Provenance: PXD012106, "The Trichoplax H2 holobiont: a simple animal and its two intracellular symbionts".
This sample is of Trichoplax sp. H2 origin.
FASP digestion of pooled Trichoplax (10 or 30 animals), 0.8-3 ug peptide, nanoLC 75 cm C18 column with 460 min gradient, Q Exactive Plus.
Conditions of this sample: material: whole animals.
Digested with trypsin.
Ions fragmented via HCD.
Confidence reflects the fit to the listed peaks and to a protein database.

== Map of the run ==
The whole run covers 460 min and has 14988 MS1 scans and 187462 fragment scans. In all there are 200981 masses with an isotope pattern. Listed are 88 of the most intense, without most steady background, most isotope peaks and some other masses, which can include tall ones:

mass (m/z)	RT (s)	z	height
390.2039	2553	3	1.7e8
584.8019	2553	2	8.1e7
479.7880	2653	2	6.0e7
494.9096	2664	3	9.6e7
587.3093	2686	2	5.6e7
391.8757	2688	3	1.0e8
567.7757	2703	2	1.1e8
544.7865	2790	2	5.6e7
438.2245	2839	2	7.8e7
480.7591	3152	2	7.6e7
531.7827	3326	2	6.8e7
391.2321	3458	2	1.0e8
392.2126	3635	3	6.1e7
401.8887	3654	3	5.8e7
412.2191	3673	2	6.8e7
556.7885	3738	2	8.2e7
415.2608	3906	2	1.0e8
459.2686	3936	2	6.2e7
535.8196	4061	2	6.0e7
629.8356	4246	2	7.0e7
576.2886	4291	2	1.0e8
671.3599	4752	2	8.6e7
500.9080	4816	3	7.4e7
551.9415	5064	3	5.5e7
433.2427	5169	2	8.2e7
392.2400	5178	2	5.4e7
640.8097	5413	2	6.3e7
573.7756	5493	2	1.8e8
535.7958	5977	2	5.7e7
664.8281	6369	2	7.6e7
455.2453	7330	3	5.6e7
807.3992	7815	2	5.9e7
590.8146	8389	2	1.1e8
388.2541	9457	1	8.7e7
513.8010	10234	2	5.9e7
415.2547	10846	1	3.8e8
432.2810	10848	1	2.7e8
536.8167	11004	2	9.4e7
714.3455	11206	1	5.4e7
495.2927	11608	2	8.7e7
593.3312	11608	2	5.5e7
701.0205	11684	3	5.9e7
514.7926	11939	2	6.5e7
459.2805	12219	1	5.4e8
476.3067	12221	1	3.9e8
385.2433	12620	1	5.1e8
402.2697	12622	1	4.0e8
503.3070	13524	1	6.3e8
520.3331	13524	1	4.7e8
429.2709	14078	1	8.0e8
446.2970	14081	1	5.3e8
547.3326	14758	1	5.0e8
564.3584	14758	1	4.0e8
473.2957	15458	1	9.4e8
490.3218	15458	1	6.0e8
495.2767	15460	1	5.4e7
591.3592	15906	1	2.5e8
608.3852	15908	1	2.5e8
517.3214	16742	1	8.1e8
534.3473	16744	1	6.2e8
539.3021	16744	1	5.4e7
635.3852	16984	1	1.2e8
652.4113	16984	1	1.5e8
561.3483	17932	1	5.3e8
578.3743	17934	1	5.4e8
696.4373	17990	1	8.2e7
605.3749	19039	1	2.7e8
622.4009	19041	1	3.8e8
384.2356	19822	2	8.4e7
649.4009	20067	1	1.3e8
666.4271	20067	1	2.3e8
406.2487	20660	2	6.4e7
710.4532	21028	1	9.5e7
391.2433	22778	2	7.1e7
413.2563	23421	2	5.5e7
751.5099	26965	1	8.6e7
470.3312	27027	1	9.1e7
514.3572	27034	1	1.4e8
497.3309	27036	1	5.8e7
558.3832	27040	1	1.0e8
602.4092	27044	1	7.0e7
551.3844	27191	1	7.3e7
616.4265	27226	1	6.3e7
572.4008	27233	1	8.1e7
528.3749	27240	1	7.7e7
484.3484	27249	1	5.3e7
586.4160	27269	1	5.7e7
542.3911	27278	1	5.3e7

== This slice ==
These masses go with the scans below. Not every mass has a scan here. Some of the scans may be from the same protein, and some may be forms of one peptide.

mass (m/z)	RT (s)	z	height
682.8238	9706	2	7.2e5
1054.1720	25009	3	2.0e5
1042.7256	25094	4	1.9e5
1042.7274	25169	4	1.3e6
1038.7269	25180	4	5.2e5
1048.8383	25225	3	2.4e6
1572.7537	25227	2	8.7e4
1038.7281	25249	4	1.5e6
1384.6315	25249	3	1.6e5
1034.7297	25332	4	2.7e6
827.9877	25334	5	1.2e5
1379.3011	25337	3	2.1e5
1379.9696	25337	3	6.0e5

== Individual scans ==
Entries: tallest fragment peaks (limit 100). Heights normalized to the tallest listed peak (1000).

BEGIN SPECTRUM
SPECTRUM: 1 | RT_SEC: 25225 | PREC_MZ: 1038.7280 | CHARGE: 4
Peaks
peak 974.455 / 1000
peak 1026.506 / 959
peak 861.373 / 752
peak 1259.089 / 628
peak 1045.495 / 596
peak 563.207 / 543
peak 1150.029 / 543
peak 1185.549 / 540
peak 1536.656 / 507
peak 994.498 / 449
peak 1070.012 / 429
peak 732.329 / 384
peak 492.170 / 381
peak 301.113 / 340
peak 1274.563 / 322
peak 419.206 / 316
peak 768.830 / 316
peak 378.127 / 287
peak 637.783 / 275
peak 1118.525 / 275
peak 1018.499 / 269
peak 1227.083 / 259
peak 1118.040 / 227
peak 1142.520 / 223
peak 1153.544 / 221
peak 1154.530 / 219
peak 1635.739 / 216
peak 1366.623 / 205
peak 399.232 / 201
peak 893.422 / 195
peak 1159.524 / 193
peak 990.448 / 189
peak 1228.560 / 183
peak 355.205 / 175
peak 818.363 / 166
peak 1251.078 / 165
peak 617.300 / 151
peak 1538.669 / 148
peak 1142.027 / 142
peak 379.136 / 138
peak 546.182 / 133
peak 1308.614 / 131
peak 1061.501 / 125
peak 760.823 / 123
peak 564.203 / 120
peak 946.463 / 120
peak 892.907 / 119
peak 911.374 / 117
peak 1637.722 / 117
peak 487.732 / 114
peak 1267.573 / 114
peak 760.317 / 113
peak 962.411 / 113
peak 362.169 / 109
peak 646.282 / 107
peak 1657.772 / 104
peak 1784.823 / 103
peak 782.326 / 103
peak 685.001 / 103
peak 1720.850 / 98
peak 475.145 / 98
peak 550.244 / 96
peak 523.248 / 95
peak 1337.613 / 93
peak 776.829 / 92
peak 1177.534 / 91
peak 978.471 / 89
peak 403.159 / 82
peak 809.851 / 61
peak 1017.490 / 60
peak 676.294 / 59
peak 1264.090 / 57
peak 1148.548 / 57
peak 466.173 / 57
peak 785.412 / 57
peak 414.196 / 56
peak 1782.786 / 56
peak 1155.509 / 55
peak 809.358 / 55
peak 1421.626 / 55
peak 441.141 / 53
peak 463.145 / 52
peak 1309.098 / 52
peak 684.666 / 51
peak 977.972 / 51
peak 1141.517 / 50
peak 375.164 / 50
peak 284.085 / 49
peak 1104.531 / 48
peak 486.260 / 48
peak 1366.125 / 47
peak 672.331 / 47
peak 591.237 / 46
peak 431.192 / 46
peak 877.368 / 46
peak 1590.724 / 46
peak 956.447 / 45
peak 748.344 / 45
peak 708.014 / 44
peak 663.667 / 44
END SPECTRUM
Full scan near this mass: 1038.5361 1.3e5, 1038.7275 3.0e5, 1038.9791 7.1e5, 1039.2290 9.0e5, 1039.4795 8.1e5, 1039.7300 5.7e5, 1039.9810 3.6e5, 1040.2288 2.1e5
Annotation:
419.206 y3
550.244 y4
782.326 y6
911.374 y7
1267.573 y10
1784.823 y15
892.907 y15++
977.972 y17++
1026.506 y18++
684.666 y18+++
1070.012 y19++
1150.029 y20++
1185.549 y21++
1259.089 y22++
1308.614 y23++
1366.125 y24++
399.232 b3
486.260 b4
617.300 b5
732.329 b6
861.373 b7
431.192 b7++
974.455 b8
487.732 b8++
1045.495 b9
523.248 b9++
1159.524 b10
1274.563 b11
637.783 b11++
1421.626 b12
1536.656 b13
768.830 b13++
1635.739 b14
818.363 b14++
1782.786 b15
355.205 y3-CH4SO
994.498 y18-CH4SO++
1017.490 y18-H2O++
1061.501 y19-NH3++
1153.544 y21-CH4SO++
1227.083 y22-CH4SO++
1637.722 y29-NH3++
956.447 b8-H2O
1141.517 b10-H2O
1142.520 b10-NH3
760.317 b13-NH3++
809.358 b14-H2O++
809.851 b14-NH3++
946.463 a8
301.113 int AND
362.169 int FDV
378.127 int DFD
414.196 int IAND
463.145 int ESMD
466.173 int FAC[+57.0215]S
492.170 int NDFD
685.001 y18+++ isotope
760.823 b13-NH3++ isotope
978.471 y17++ isotope
Rank 1: RLESMDEIANDFDVFAC[+57.0215]SPGLGAFELLKDETMMPM[+15.9949]R
Match confidence: 0.95
Source protein: FAD dependent oxidoreductase domain-containing protein (TRIADDRAFT_64116, B3S2T6, Trichoplax adhaerens)

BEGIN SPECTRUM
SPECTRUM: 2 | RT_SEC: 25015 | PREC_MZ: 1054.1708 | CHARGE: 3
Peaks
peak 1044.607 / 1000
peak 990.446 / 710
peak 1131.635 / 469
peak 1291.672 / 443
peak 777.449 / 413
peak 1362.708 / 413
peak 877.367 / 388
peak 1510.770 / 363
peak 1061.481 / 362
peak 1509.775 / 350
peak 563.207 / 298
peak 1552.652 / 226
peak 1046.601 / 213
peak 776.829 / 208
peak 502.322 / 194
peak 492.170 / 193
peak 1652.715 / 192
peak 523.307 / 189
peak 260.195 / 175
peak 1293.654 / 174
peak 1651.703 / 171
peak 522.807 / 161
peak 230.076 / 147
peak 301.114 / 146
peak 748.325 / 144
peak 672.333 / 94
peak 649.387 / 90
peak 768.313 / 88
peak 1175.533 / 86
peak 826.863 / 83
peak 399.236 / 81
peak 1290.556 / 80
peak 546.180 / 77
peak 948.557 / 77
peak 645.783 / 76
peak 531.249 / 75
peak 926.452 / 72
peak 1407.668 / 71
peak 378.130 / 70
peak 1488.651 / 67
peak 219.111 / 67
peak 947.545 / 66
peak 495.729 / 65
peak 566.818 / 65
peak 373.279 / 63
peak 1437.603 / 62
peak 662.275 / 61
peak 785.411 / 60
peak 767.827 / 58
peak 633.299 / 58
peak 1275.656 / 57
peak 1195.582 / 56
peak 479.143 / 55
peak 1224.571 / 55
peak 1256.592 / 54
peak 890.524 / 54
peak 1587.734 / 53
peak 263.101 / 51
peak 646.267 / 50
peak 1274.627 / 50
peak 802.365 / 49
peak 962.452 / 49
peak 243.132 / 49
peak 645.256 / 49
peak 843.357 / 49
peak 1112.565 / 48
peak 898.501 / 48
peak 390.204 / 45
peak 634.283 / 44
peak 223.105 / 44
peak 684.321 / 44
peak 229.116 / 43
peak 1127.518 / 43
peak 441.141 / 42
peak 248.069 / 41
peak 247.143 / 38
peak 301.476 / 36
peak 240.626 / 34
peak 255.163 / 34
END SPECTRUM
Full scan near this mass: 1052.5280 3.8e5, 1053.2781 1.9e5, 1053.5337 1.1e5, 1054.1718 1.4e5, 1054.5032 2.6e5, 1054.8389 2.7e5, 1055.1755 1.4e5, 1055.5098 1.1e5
Annotation:
260.195 y2
373.279 y3
502.322 y4
649.387 y5
777.449 y7
890.524 y8
947.545 y9
1044.607 y10
522.807 y10++
1131.635 y11
1291.672 y12
1362.708 y13
1509.775 y14
399.236 b3
633.299 b5
748.325 b6
877.367 b7
990.446 b8
495.729 b8++
1061.481 b9
531.249 b9++
1175.533 b10
1290.556 b11
645.783 b11++
1437.603 b12
1552.652 b13
776.829 b13++
1651.703 b14
1274.627 y12-NH3
926.452 b8-CH4SO
1488.651 b13-CH4SO
767.827 b13-H2O++
768.313 b13-NH3++
962.452 a8
219.111 int FA
230.076 int ND
243.132 int LE
247.143 int VF
248.069 int C[+57.0215]S
263.101 int DF
301.114 int AND
378.130 int DFD
390.204 int FEL
479.143 int ESM[+15.9949]D
492.170 int NDFD
523.307 y10++ isotope
948.557 y9 isotope
1510.770 y14 isotope
1652.715 b14 isotope
Rank 1: RLESM[+15.9949]DEIANDFDVFAC[+57.0215]SPGLGAFELLK
Match confidence: 0.99
Source protein: FAD dependent oxidoreductase domain-containing protein (TRIADDRAFT_64116, B3S2T6, Trichoplax adhaerens)

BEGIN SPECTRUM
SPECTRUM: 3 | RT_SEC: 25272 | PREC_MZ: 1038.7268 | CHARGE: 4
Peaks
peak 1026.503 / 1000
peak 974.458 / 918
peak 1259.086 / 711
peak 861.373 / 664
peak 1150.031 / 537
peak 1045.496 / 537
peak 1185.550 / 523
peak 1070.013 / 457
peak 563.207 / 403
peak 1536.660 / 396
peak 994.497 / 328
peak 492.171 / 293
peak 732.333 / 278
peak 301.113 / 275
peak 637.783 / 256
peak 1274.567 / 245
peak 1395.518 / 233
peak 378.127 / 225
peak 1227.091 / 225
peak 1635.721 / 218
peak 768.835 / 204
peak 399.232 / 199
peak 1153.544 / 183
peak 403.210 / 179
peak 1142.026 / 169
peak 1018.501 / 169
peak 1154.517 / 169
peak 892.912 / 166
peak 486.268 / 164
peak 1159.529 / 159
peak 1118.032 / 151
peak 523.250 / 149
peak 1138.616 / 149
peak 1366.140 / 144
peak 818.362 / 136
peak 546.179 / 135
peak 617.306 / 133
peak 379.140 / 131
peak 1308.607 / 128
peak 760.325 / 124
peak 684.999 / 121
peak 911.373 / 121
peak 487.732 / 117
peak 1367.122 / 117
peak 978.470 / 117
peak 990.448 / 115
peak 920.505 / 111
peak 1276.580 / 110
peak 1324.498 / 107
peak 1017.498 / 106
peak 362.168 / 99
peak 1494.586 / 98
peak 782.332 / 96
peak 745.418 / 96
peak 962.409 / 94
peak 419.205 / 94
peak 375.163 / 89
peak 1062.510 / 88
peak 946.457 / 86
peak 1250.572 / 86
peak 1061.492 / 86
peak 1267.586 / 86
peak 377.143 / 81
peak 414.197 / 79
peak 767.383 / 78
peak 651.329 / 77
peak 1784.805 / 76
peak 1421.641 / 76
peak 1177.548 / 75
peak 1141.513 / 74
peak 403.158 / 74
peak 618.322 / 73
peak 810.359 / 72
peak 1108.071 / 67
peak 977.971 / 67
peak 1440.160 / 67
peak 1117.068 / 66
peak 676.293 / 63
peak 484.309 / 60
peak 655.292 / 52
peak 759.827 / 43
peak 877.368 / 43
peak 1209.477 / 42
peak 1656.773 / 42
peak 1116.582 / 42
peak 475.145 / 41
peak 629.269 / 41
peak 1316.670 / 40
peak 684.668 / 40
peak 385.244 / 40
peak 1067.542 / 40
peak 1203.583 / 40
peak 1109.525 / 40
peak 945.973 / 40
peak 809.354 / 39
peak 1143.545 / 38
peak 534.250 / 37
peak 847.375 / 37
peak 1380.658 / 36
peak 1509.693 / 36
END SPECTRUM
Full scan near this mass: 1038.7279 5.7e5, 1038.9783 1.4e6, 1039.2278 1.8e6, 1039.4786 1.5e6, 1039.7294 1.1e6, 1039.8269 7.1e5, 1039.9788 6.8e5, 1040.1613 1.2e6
Same precursor as scan 1. A modification may sit on another residue here, which would move the fragments between the two sites. Shared peaks include scan 1's y18++, y18+++, y19++, y20++, y21++, y22++, y23++ and y24++.
Annotation:
403.210 y3
534.250 y4
782.332 y6
911.373 y7
1267.586 y10
1380.658 y11
1509.693 y12
1656.773 y13
1784.805 y15
892.912 y15++
977.971 y17++
1026.503 y18++
684.668 y18+++
1070.013 y19++
1150.031 y20++
1185.550 y21++
1259.086 y22++
1308.607 y23++
1366.140 y24++
399.232 b3
486.268 b4
617.306 b5
732.333 b6
861.373 b7
974.458 b8
487.732 b8++
1045.496 b9
523.250 b9++
1159.529 b10
1274.567 b11
637.783 b11++
1421.641 b12
1536.660 b13
768.835 b13++
1635.721 b14
818.362 b14++
1250.572 b33+++
847.375 y7-CH4SO
962.409 y8-CH4SO
1203.583 y10-CH4SO
1316.670 y11-CH4SO
945.973 y17-CH4SO++
994.497 y18-CH4SO++
1017.498 y18-H2O++
1061.492 y19-NH3++
1118.032 y20-CH4SO++
1153.544 y21-CH4SO++
1141.513 b10-H2O
629.269 b11-NH3++
759.827 b13-H2O++
760.325 b13-NH3++
809.354 b14-H2O++
946.457 a8
301.113 int AND
362.168 int FDV
377.143 int NDF
378.127 int DFD
379.140 int FAC[+57.0215]
414.197 int IAND
484.309 int ELLK
492.171 int NDFD
978.470 y17++ isotope
Rank 1: RLESMDEIANDFDVFAC[+57.0215]SPGLGAFELLKDETM[+15.9949]MPMR
Match confidence: 0.85
Runners-up: RLESMDEIANDFDVFAC[+57.0215]SPGLGAFELLKDETMM[+15.9949]PMR (0.10)
The fragments leave the site open.
Source protein: FAD dependent oxidoreductase domain-containing protein (TRIADDRAFT_64116, B3S2T6, Trichoplax adhaerens)

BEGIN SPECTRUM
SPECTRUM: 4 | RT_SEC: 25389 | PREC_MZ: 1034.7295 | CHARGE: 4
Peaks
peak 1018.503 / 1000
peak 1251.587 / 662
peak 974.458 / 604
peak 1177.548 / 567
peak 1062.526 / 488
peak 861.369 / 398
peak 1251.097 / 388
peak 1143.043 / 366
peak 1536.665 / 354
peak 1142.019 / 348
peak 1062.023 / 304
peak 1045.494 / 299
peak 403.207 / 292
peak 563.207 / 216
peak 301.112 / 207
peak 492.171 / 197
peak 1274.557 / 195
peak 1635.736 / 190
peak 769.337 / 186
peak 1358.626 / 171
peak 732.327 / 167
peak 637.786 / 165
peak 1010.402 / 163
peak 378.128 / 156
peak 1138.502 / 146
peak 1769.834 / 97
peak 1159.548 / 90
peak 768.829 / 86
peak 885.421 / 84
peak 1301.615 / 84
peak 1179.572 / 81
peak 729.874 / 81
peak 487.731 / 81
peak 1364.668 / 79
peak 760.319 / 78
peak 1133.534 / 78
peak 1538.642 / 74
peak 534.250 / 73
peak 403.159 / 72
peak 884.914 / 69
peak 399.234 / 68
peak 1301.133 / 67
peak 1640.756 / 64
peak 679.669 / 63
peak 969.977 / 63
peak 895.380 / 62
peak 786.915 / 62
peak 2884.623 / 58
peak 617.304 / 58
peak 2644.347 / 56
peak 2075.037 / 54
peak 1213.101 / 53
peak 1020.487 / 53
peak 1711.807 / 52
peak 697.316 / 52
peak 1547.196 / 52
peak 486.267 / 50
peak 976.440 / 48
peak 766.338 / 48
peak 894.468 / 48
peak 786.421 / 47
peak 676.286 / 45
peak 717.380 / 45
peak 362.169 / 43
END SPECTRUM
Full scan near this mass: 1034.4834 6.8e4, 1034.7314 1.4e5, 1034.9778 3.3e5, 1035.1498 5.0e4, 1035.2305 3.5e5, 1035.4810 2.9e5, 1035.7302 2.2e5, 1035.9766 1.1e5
Relative to scan 3, this peptide measures about 15.99 Da lighter. The peaks in common include scan 3's b10, b11, b11++, b13, b13++, b14, y3 and y4. Moved by the same mass: scan 3's y6 to 766.338, y7 to 895.380, y10 to 1251.587, y11 to 1364.668, y13 to 1640.756.
Annotation:
403.207 y3
534.250 y4
766.338 y6
895.380 y7
1010.402 y8
1138.502 y9
1251.587 y10
1364.668 y11
1640.756 y13
1711.807 y14
884.914 y15++
969.977 y17++
1018.503 y18++
1062.023 y19++
1142.019 y20++
1177.548 y21++
1251.097 y22++
399.234 b3
486.267 b4
617.304 b5
732.327 b6
861.369 b7
974.458 b8
487.731 b8++
1045.494 b9
1159.548 b10
1274.557 b11
637.786 b11++
1536.665 b13
768.829 b13++
1635.736 b14
1133.534 y20-NH3++
760.319 b13-NH3++
301.112 int AND
362.169 int FDV
378.128 int DFD
492.171 int NDFD
885.421 y15++ isotope
1062.526 y19++ isotope
Rank 1: RLESMDEIANDFDVFAC[+57.0215]SPGLGAFELLKDETMMPMR
Match confidence: 0.99
Source protein: FAD dependent oxidoreductase domain-containing protein (TRIADDRAFT_64116, B3S2T6, Trichoplax adhaerens)

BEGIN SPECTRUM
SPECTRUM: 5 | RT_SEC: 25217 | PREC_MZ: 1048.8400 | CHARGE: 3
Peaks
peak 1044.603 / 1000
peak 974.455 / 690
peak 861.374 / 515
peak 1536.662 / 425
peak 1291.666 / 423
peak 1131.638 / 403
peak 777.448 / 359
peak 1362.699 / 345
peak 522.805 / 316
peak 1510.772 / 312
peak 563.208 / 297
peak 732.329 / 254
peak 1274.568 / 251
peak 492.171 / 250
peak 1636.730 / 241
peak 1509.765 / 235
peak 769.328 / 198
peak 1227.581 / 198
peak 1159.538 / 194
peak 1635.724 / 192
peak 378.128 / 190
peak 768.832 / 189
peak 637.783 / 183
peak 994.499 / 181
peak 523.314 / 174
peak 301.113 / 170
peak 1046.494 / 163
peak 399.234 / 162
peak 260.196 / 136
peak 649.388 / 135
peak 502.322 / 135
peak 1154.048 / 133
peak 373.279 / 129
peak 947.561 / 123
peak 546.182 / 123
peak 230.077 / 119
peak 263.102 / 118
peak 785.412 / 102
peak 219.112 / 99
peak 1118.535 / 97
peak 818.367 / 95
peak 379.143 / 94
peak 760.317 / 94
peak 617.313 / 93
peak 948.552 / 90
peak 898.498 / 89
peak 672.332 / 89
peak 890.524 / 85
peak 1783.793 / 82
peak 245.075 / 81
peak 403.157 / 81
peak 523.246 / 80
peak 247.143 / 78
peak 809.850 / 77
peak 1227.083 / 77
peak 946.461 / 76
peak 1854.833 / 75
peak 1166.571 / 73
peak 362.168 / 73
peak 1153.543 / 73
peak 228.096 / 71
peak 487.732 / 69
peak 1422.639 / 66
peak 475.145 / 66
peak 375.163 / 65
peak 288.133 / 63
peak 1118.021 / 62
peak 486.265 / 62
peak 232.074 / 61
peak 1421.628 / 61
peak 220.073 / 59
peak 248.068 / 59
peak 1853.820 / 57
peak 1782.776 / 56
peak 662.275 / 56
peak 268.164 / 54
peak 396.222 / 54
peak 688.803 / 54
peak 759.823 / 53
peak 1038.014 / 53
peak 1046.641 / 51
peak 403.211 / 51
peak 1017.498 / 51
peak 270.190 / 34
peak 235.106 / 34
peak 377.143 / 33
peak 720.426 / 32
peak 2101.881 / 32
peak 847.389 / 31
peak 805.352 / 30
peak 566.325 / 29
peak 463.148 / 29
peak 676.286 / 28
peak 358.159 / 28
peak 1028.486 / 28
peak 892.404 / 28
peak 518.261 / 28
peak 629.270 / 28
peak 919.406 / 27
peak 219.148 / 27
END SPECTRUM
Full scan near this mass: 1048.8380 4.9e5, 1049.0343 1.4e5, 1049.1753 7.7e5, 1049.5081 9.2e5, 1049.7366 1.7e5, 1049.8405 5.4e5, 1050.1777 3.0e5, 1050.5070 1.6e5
Against scan 2, the neutral mass is about 15.99 Da lighter. Shared peaks include scan 2's y8, y9, y10, y10++, y11, y12, y13 and y14. Moved by the same mass, divided by the ion's charge: scan 2's b5 to 617.313, b6 to 732.329, b7 to 861.374, b8 to 974.455, b8++ to 487.732.
Annotation:
260.196 y2
373.279 y3
502.322 y4
649.388 y5
720.426 y6
777.448 y7
890.524 y8
947.561 y9
1044.603 y10
522.805 y10++
1131.638 y11
566.325 y11++
1291.666 y12
1362.699 y13
1509.765 y14
270.190 b2
399.234 b3
486.265 b4
617.313 b5
732.329 b6
861.374 b7
974.455 b8
487.732 b8++
523.246 b9++
1159.538 b10
1274.568 b11
637.783 b11++
1421.628 b12
1536.662 b13
768.832 b13++
1635.724 b14
818.367 b14++
1782.776 b15
1853.820 b16
358.159 b6-NH3++
629.270 b11-NH3++
759.823 b13-H2O++
760.317 b13-NH3++
809.850 b14-NH3++
946.461 a8
219.112 int FA
219.148 int VF-CO
220.073 int C[+57.0215]S-CO
230.077 int ND
232.074 int AC[+57.0215]
235.106 int DF-CO
245.075 int DE
247.143 int VF
248.068 int C[+57.0215]S
263.102 int DF
268.164 int PGL
301.113 int AND
362.168 int FDV
377.143 int NDF
378.128 int DFD
379.143 int FAC[+57.0215]
396.222 int PGLGA
463.148 int ESMD
492.171 int NDFD
769.328 b13++ isotope
1422.639 b12 isotope
1510.772 y14 isotope
1636.730 b14 isotope
1783.793 b15 isotope
1854.833 b16 isotope
Rank 1: RLESMDEIANDFDVFAC[+57.0215]SPGLGAFELLK
Match confidence: 0.99
Source protein: FAD dependent oxidoreductase domain-containing protein (TRIADDRAFT_64116, B3S2T6, Trichoplax adhaerens)

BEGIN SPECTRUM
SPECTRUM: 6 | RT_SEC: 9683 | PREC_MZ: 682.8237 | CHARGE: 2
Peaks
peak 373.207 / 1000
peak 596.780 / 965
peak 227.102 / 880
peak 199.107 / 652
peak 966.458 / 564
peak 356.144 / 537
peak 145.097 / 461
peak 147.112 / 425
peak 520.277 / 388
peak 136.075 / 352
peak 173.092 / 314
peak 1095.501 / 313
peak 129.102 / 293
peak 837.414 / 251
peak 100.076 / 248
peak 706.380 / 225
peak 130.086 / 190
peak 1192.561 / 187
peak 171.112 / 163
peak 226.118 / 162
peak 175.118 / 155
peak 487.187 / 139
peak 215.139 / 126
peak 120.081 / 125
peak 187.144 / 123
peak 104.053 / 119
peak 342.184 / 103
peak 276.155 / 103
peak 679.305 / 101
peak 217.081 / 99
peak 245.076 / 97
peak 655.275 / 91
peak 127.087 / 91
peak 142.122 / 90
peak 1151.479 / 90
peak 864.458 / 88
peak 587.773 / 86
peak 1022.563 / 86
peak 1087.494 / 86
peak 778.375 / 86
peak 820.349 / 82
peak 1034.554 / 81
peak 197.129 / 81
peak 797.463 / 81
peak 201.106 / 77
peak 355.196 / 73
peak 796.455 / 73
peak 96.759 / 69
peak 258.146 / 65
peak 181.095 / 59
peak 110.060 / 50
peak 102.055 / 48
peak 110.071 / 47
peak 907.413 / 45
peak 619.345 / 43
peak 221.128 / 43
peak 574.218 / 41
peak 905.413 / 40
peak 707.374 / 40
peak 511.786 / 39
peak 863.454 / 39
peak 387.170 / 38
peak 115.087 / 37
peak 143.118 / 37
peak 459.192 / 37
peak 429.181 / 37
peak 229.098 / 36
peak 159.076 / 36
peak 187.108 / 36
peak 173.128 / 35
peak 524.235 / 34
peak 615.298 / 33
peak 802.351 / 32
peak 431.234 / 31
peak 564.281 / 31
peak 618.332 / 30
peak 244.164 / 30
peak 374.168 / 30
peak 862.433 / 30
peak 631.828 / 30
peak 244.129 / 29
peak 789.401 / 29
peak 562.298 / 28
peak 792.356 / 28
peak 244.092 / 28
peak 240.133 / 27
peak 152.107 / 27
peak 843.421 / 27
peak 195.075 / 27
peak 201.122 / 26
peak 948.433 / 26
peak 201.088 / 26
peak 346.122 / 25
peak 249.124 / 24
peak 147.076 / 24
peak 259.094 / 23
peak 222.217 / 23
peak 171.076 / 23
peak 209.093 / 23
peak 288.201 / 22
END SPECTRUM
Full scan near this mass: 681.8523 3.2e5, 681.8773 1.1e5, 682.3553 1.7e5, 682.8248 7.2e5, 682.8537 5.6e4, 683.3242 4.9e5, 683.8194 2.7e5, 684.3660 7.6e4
Annotation:
147.112 y1
276.155 y2
373.207 y3
520.277 y4
619.345 y5
706.380 y6
837.414 y7
966.458 y8
1095.501 y9
1192.561 y10
596.780 y10++
173.092 b2
129.102 y1-H2O
130.086 y1-NH3
258.146 y2-H2O
355.196 y3-H2O
587.773 y10-H2O++
145.097 a2
171.112 int TP-CO
181.095 int TP-H2O
187.108 int SV
199.107 int TP
209.093 int PE-H2O
227.102 int PE
259.094 int EE
356.144 int PEE
374.168 int FPE
487.187 int PEEM
574.218 int PEEMS
102.055 immonium E
104.053 immonium M
120.081 immonium F
Rank 1: ATPEEMSVFPEK
Match confidence: 0.99
Source protein: FAD dependent oxidoreductase domain-containing protein (TRIADDRAFT_64116, B3S2T6, Trichoplax adhaerens)

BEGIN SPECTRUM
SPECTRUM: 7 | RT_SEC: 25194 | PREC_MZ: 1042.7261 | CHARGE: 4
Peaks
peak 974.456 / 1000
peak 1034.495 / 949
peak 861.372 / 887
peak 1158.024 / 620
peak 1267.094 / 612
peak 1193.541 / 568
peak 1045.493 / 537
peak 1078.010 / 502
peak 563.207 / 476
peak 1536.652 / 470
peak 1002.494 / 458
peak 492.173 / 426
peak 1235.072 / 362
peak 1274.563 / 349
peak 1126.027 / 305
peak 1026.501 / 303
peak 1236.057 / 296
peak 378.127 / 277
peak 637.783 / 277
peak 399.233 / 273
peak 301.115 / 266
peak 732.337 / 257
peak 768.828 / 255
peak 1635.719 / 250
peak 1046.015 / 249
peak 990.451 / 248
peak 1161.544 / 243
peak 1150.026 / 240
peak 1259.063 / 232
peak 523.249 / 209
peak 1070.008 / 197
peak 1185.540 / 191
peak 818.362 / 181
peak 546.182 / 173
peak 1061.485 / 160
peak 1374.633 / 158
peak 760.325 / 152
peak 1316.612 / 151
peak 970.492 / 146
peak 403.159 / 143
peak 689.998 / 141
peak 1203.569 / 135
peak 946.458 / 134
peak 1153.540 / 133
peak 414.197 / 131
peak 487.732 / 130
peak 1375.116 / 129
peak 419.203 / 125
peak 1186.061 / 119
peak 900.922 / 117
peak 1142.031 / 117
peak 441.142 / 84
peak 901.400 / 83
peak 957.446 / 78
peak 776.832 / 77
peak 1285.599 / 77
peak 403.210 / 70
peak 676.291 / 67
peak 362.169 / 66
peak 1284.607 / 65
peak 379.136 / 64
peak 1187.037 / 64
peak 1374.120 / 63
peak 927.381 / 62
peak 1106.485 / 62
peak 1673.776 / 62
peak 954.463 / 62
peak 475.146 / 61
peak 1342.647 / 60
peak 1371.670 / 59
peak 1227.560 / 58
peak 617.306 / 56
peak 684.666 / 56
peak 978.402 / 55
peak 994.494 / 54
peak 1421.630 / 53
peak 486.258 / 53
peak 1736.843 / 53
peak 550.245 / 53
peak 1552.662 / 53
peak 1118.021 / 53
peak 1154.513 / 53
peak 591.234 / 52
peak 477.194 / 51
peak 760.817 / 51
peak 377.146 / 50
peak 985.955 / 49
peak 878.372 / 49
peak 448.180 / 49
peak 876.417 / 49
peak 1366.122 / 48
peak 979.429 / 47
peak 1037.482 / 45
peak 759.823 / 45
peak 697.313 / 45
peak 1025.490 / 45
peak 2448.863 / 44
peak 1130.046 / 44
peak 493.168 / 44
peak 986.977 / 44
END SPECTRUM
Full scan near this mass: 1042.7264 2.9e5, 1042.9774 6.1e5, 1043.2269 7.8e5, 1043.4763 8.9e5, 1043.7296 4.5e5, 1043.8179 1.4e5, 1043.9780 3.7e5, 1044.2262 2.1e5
Compared with scan 1, this peptide measures about 15.99 Da heavier. Recurring here: scan 1's b11++, b12, b13, b13++, b14, b14++, y3 and y4. Moved by the same mass, divided by the ion's charge: that scan's y15++ to 900.922, y18++ to 1034.495, y18+++ to 689.998, y19++ to 1078.010, y20++ to 1158.024.
Annotation:
419.203 y3
550.245 y4
900.922 y15++
957.446 y16++
1034.495 y18++
689.998 y18+++
1078.010 y19++
1158.024 y20++
1193.541 y21++
1316.612 y23++
1374.120 y24++
399.233 b3
617.306 b5
732.337 b6
861.372 b7
974.456 b8
487.732 b8++
1045.493 b9
523.249 b9++
1274.563 b11
637.783 b11++
1421.630 b12
1536.652 b13
768.828 b13++
1635.719 b14
818.362 b14++
978.402 y8-CH4SO
1106.485 y9-CH4SO
1002.494 y18-CH4SO++
1025.490 y18-H2O++
1046.015 y19-CH4SO++
1126.027 y20-CH4SO++
1161.544 y21-CH4SO++
1284.607 y23-CH4SO++
759.823 b13-H2O++
760.325 b13-NH3++
946.458 a8
301.115 int AND
362.169 int FDV
377.146 int NDF
378.127 int DFD
414.197 int IAND
448.180 int ANDF
477.194 int DFDV
492.173 int NDFD
1374.633 y24++ isotope
Rank 1: RLESMDEIANDFDVFAC[+57.0215]SPGLGAFELLKDETM[+15.9949]MPM[+15.9949]R
Match confidence: 0.60
Runners-up: RLESMDEIANDFDVFAC[+57.0215]SPGLGAFELLKDETM[+15.9949]M[+15.9949]PMR (0.35)
The fragments leave the site open.
Source protein: FAD dependent oxidoreductase domain-containing protein (TRIADDRAFT_64116, B3S2T6, Trichoplax adhaerens)

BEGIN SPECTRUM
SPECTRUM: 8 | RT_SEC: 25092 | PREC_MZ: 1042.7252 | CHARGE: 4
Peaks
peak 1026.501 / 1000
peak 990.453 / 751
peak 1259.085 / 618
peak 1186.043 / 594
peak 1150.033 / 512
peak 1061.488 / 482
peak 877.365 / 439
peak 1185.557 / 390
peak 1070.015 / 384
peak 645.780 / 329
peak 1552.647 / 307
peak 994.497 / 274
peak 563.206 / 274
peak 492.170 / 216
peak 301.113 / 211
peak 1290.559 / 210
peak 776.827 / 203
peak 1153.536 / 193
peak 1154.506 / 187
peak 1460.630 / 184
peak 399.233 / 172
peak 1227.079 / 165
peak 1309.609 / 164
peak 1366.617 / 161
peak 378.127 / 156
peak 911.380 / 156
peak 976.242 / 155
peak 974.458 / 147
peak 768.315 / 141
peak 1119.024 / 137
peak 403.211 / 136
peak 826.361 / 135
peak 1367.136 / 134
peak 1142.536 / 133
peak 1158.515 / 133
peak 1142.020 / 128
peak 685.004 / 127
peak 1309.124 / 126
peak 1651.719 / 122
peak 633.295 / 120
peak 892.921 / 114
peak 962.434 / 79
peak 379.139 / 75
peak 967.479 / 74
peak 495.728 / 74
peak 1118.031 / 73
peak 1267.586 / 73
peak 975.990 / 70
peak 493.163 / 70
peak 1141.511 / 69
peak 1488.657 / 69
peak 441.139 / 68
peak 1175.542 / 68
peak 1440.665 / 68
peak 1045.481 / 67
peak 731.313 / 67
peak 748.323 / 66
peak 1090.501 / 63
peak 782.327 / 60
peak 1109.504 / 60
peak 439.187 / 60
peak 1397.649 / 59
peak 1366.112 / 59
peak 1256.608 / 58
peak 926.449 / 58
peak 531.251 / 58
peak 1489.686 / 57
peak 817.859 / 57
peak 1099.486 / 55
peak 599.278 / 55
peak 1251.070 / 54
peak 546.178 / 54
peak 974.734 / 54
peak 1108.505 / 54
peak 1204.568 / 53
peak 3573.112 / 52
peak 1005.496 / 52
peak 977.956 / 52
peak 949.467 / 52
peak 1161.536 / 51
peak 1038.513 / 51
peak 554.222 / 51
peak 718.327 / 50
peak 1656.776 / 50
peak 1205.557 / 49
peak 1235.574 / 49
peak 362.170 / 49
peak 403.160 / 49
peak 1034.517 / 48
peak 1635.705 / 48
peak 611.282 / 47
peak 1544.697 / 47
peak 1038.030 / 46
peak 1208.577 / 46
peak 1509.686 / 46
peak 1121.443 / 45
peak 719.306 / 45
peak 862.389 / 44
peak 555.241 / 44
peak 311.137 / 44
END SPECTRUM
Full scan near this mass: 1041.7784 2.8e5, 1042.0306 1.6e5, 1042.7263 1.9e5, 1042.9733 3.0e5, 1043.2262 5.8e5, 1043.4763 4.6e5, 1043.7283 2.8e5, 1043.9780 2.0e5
Compared with scan 1, this peptide measures about 15.99 Da heavier. Recurring here: scan 1's y15++, y17++, y18++, y19++, y20++, y21++, y22++ and y24++. Shifted by that mass, divided by the ion's charge: scan 1's b5 to 633.295, b6 to 748.323, b7 to 877.365, b7++ to 439.187, b8 to 990.453.
Annotation:
403.211 y3
782.327 y6
911.380 y7
1154.506 y9
1267.586 y10
1509.686 y12
1656.776 y13
892.921 y15++
949.467 y16++
977.956 y17++
1026.501 y18++
1070.015 y19++
1150.033 y20++
1185.557 y21++
1259.085 y22++
1366.112 y24++
399.233 b3
633.295 b5
748.323 b6
877.365 b7
439.187 b7++
990.453 b8
495.728 b8++
1061.488 b9
531.251 b9++
1175.542 b10
1290.559 b11
645.780 b11++
719.306 b12++
1552.647 b13
776.827 b13++
1651.719 b14
826.361 b14++
1090.501 y9-CH4SO
994.497 y18-CH4SO++
1118.031 y20-CH4SO++
1141.511 y20-NH3++
1227.079 y22-CH4SO++
1488.657 y26-NH3++
731.313 b6-NH3
926.449 b8-CH4SO
1158.515 b10-NH3
768.315 b13-NH3++
817.859 b14-NH3++
301.113 int AND
362.170 int FDV
378.127 int DFD
379.139 int FAC[+57.0215]
492.170 int NDFD
1142.020 y20-NH3++ isotope
1366.617 y24++ isotope
Rank 1: RLESM[+15.9949]DEIANDFDVFAC[+57.0215]SPGLGAFELLKDETM[+15.9949]MPMR
Match confidence: 0.55
Runners-up: RLESM[+15.9949]DEIANDFDVFAC[+57.0215]SPGLGAFELLKDETMM[+15.9949]PMR (0.45)
The fragments leave the site open.
Source protein: FAD dependent oxidoreductase domain-containing protein (TRIADDRAFT_64116, B3S2T6, Trichoplax adhaerens)

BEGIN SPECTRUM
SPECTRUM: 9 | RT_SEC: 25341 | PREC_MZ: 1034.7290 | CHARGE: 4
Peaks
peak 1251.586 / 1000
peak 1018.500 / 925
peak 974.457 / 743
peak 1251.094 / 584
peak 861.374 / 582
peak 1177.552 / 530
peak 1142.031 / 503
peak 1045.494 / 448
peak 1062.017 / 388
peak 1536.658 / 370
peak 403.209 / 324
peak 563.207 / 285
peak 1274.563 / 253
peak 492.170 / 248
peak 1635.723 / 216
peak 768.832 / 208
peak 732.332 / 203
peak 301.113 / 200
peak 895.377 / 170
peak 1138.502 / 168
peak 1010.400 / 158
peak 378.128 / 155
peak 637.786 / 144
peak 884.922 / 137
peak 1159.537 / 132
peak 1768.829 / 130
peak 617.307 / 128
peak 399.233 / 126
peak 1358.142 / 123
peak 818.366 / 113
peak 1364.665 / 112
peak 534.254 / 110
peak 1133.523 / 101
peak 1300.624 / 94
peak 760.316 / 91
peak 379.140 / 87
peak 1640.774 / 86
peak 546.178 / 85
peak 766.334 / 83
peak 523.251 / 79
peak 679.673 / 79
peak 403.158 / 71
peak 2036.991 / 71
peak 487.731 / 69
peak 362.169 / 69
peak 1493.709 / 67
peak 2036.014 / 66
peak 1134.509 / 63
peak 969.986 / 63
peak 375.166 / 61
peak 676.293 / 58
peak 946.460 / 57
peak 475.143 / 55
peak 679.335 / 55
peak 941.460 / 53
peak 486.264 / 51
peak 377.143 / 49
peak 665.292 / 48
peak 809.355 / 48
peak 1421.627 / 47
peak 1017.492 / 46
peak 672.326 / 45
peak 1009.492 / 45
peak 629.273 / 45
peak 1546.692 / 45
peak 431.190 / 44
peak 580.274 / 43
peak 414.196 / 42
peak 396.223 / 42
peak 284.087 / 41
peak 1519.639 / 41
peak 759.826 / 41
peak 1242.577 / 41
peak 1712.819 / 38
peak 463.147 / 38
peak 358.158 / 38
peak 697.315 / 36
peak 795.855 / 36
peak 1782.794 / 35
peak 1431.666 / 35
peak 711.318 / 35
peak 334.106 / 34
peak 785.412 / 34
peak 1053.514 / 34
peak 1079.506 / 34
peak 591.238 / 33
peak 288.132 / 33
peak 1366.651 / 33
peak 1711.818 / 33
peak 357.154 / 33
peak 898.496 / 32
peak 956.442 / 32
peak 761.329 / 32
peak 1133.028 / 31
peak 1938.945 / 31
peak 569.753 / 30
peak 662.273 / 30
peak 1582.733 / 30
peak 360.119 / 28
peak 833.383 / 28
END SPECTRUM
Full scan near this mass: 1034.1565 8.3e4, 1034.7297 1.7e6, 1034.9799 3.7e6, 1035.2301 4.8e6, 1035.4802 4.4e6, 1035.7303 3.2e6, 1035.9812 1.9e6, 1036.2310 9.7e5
Same precursor as scan 4. Recurring here: scan 4's y13, y14, y15++, y18++, y19++, y20++, y21++ and y22++.
Annotation:
403.209 y3
534.254 y4
665.292 y5
766.334 y6
895.377 y7
1010.400 y8
1138.502 y9
569.753 y9++
1251.586 y10
1364.665 y11
1493.709 y12
1640.774 y13
1711.818 y14
1768.829 y15
884.922 y15++
941.460 y16++
1938.945 y17
2036.014 y18
1018.500 y18++
679.335 y18+++
1062.017 y19++
1142.031 y20++
1177.552 y21++
1251.094 y22++
1300.624 y23++
1358.142 y24++
1431.666 y25++
399.233 b3
486.264 b4
617.307 b5
732.332 b6
861.374 b7
431.190 b7++
974.457 b8
487.731 b8++
1045.494 b9
523.251 b9++
1159.537 b10
580.274 b10++
1274.563 b11
637.786 b11++
1421.627 b12
711.318 b12++
1536.658 b13
768.832 b13++
1635.723 b14
818.366 b14++
1782.794 b15
1009.492 y18-H2O++
1053.514 y19-NH3++
1133.028 y20-H2O++
1133.523 y20-NH3++
1242.577 y22-NH3++
358.158 b6-NH3++
956.442 b8-H2O
629.273 b11-NH3++
1519.639 b13-NH3
759.826 b13-H2O++
760.316 b13-NH3++
809.355 b14-H2O++
833.383 a7
946.460 a8
301.113 int AND
334.106 int SMD
362.169 int FDV
377.143 int NDF
378.128 int DFD
379.140 int FAC[+57.0215]
396.223 int PGLGA
414.196 int IAND
463.147 int ESMD
492.170 int NDFD
679.673 y18+++ isotope
1712.819 y14 isotope
Rank 1: RLESMDEIANDFDVFAC[+57.0215]SPGLGAFELLKDETMMPMR
Match confidence: 0.99
Source protein: FAD dependent oxidoreductase domain-containing protein (TRIADDRAFT_64116, B3S2T6, Trichoplax adhaerens)

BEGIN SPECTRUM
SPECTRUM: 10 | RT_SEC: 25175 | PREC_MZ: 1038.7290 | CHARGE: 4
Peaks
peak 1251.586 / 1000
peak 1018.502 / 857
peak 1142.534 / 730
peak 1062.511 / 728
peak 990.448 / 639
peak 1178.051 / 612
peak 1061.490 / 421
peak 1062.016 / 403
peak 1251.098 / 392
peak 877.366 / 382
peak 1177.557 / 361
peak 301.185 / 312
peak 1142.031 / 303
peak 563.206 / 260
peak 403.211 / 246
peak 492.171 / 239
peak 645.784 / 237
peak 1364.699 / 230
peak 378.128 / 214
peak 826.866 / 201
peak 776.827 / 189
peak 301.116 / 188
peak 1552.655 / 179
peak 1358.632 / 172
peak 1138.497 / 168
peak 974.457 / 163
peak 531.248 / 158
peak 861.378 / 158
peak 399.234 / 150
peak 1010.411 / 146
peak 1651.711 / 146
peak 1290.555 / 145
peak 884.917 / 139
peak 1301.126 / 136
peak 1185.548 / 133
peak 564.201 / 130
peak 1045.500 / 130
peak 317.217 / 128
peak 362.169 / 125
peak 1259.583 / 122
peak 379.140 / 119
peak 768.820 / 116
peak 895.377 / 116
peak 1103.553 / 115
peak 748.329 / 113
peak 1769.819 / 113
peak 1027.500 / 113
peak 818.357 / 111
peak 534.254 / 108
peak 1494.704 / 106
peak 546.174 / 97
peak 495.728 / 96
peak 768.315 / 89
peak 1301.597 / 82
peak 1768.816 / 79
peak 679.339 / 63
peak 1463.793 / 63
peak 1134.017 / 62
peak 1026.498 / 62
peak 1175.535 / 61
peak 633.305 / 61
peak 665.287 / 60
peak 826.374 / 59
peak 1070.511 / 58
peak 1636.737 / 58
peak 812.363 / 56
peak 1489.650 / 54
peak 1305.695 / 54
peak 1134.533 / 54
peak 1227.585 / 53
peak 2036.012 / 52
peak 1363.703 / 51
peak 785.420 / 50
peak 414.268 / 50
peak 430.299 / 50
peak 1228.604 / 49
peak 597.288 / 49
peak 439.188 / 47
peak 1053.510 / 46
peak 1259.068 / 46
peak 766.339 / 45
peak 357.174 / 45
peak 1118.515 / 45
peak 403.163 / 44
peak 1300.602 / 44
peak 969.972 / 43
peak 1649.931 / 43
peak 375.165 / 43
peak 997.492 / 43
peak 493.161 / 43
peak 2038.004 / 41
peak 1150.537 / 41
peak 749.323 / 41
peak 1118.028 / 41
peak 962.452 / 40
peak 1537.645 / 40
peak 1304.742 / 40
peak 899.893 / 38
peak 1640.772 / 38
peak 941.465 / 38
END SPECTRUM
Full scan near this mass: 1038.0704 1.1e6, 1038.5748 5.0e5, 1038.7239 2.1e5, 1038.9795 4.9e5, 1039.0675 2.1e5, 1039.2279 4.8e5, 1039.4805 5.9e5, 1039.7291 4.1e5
The same precursor as scan 3, but 2 min earlier. A modification may sit on another residue here, which would move the fragments between the two sites. Shared peaks include scan 3's b3, y3 and y4.
Annotation:
403.211 y3
534.254 y4
665.287 y5
766.339 y6
895.377 y7
1010.411 y8
1138.497 y9
1251.586 y10
1640.772 y13
1768.816 y15
884.917 y15++
941.465 y16++
969.972 y17++
2036.012 y18
1018.502 y18++
679.339 y18+++
1062.016 y19++
1142.031 y20++
1177.557 y21++
1251.098 y22++
1300.602 y23++
399.234 b3
633.305 b5
748.329 b6
877.366 b7
439.188 b7++
990.448 b8
495.728 b8++
1061.490 b9
531.248 b9++
1175.535 b10
1290.555 b11
645.784 b11++
1552.655 b13
776.827 b13++
1651.711 b14
826.374 b14++
899.893 b15++
749.323 y6-NH3
375.165 y6-NH3++
1053.510 y19-NH3++
997.492 b9-CH4SO
768.315 b13-NH3++
962.452 a8
301.116 int AND
362.169 int FDV
378.128 int DFD
379.140 int FAC[+57.0215]
492.171 int NDFD
768.820 b13-NH3++ isotope
1062.511 y19++ isotope
1142.534 y20++ isotope
1178.051 y21++ isotope
1769.819 y15 isotope
Rank 1: RLESM[+15.9949]DEIANDFDVFAC[+57.0215]SPGLGAFELLKDETMMPMR
Match confidence: 0.99
Source protein: FAD dependent oxidoreductase domain-containing protein (TRIADDRAFT_64116, B3S2T6, Trichoplax adhaerens)

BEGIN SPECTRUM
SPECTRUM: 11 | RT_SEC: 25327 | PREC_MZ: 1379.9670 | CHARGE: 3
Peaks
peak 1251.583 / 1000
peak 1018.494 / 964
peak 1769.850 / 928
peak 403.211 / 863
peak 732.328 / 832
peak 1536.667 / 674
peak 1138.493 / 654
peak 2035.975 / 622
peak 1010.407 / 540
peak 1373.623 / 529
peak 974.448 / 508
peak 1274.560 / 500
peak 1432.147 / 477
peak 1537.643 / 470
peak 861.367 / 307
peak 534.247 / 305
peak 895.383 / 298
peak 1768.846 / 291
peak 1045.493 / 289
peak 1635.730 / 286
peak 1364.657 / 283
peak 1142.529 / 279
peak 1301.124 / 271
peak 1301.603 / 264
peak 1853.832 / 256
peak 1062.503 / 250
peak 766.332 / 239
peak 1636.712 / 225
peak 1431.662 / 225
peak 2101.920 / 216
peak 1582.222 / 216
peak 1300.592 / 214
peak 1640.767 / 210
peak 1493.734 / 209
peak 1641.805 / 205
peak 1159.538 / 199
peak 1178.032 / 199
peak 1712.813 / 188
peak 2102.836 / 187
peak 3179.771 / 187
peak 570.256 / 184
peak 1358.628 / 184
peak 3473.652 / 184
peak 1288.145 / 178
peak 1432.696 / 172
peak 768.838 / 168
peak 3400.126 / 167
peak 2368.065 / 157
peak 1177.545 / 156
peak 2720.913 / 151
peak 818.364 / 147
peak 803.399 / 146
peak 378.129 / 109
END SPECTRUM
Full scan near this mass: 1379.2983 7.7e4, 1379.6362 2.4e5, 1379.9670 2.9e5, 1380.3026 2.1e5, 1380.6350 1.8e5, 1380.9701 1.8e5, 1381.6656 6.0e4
Annotation:
403.211 y3
534.247 y4
766.332 y6
895.383 y7
1010.407 y8
1138.493 y9
1251.583 y10
1364.657 y11
1493.734 y12
1640.767 y13
1768.846 y15
2035.975 y18
1018.494 y18++
1177.545 y21++
1300.592 y23++
1431.662 y25++
732.328 b6
861.367 b7
974.448 b8
1045.493 b9
1159.538 b10
1274.560 b11
1536.667 b13
768.838 b13++
1635.730 b14
818.364 b14++
1853.832 b16
2368.065 b21
1142.529 b10-NH3
1373.623 precursor-NH3+++
378.129 int DFD
1769.850 y15 isotope
Rank 1: RLESMDEIANDFDVFAC[+57.0215]SPGLGAFELLKDETMMPMR picked at isotope +2
Match confidence: 0.99
Source protein: FAD dependent oxidoreductase domain-containing protein (TRIADDRAFT_64116, B3S2T6, Trichoplax adhaerens)

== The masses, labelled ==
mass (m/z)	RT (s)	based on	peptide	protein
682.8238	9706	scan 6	ATPEEMSVFPEK	FAD dependent oxidoreductase domain-containing protein (B3S2T6)
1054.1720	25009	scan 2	RLESM[+15.9949]DEIANDFDVFAC[+57.0215]SPGLGAFELLK	FAD dependent oxidoreductase domain-containing protein (B3S2T6)
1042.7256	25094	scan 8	RLESM[+15.9949]DEIANDFDVFAC[+57.0215]SPGLGAFELLKDETM[+15.9949]MPMR (site uncertain)	FAD dependent oxidoreductase domain-containing protein (B3S2T6)
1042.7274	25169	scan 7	RLESMDEIANDFDVFAC[+57.0215]SPGLGAFELLKDETM[+15.9949]MPM[+15.9949]R (site uncertain)	FAD dependent oxidoreductase domain-containing protein (B3S2T6)
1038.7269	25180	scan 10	RLESM[+15.9949]DEIANDFDVFAC[+57.0215]SPGLGAFELLKDETMMPMR	FAD dependent oxidoreductase domain-containing protein (B3S2T6)
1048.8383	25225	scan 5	RLESMDEIANDFDVFAC[+57.0215]SPGLGAFELLK	FAD dependent oxidoreductase domain-containing protein (B3S2T6)
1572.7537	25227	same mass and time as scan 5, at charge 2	RLESMDEIANDFDVFAC[+57.0215]SPGLGAFELLK	FAD dependent oxidoreductase domain-containing protein (B3S2T6)
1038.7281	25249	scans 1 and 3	RLESMDEIANDFDVFAC[+57.0215]SPGLGAFELLKDETMMPM[+15.9949]R	FAD dependent oxidoreductase domain-containing protein (B3S2T6)
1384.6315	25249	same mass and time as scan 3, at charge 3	RLESMDEIANDFDVFAC[+57.0215]SPGLGAFELLKDETM[+15.9949]MPMR (site uncertain)	FAD dependent oxidoreductase domain-containing protein (B3S2T6)
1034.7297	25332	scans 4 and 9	RLESMDEIANDFDVFAC[+57.0215]SPGLGAFELLKDETMMPMR	FAD dependent oxidoreductase domain-containing protein (B3S2T6)
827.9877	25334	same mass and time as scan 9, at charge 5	RLESMDEIANDFDVFAC[+57.0215]SPGLGAFELLKDETMMPMR	FAD dependent oxidoreductase domain-containing protein (B3S2T6)
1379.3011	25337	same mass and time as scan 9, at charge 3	RLESMDEIANDFDVFAC[+57.0215]SPGLGAFELLKDETMMPMR	FAD dependent oxidoreductase domain-containing protein (B3S2T6)
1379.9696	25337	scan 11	RLESMDEIANDFDVFAC[+57.0215]SPGLGAFELLKDETMMPMR picked at isotope +2	FAD dependent oxidoreductase domain-containing protein (B3S2T6)

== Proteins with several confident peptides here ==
- Scans 1, 2, 3, 4, 5, 6, 7, 8, 9, 10 and 11: 3 peptides of FAD dependent oxidoreductase domain-containing protein (TRIADDRAFT_64116, B3S2T6, Trichoplax adhaerens). These scans cover residues 146-157 and 193-228 of its 370 residues.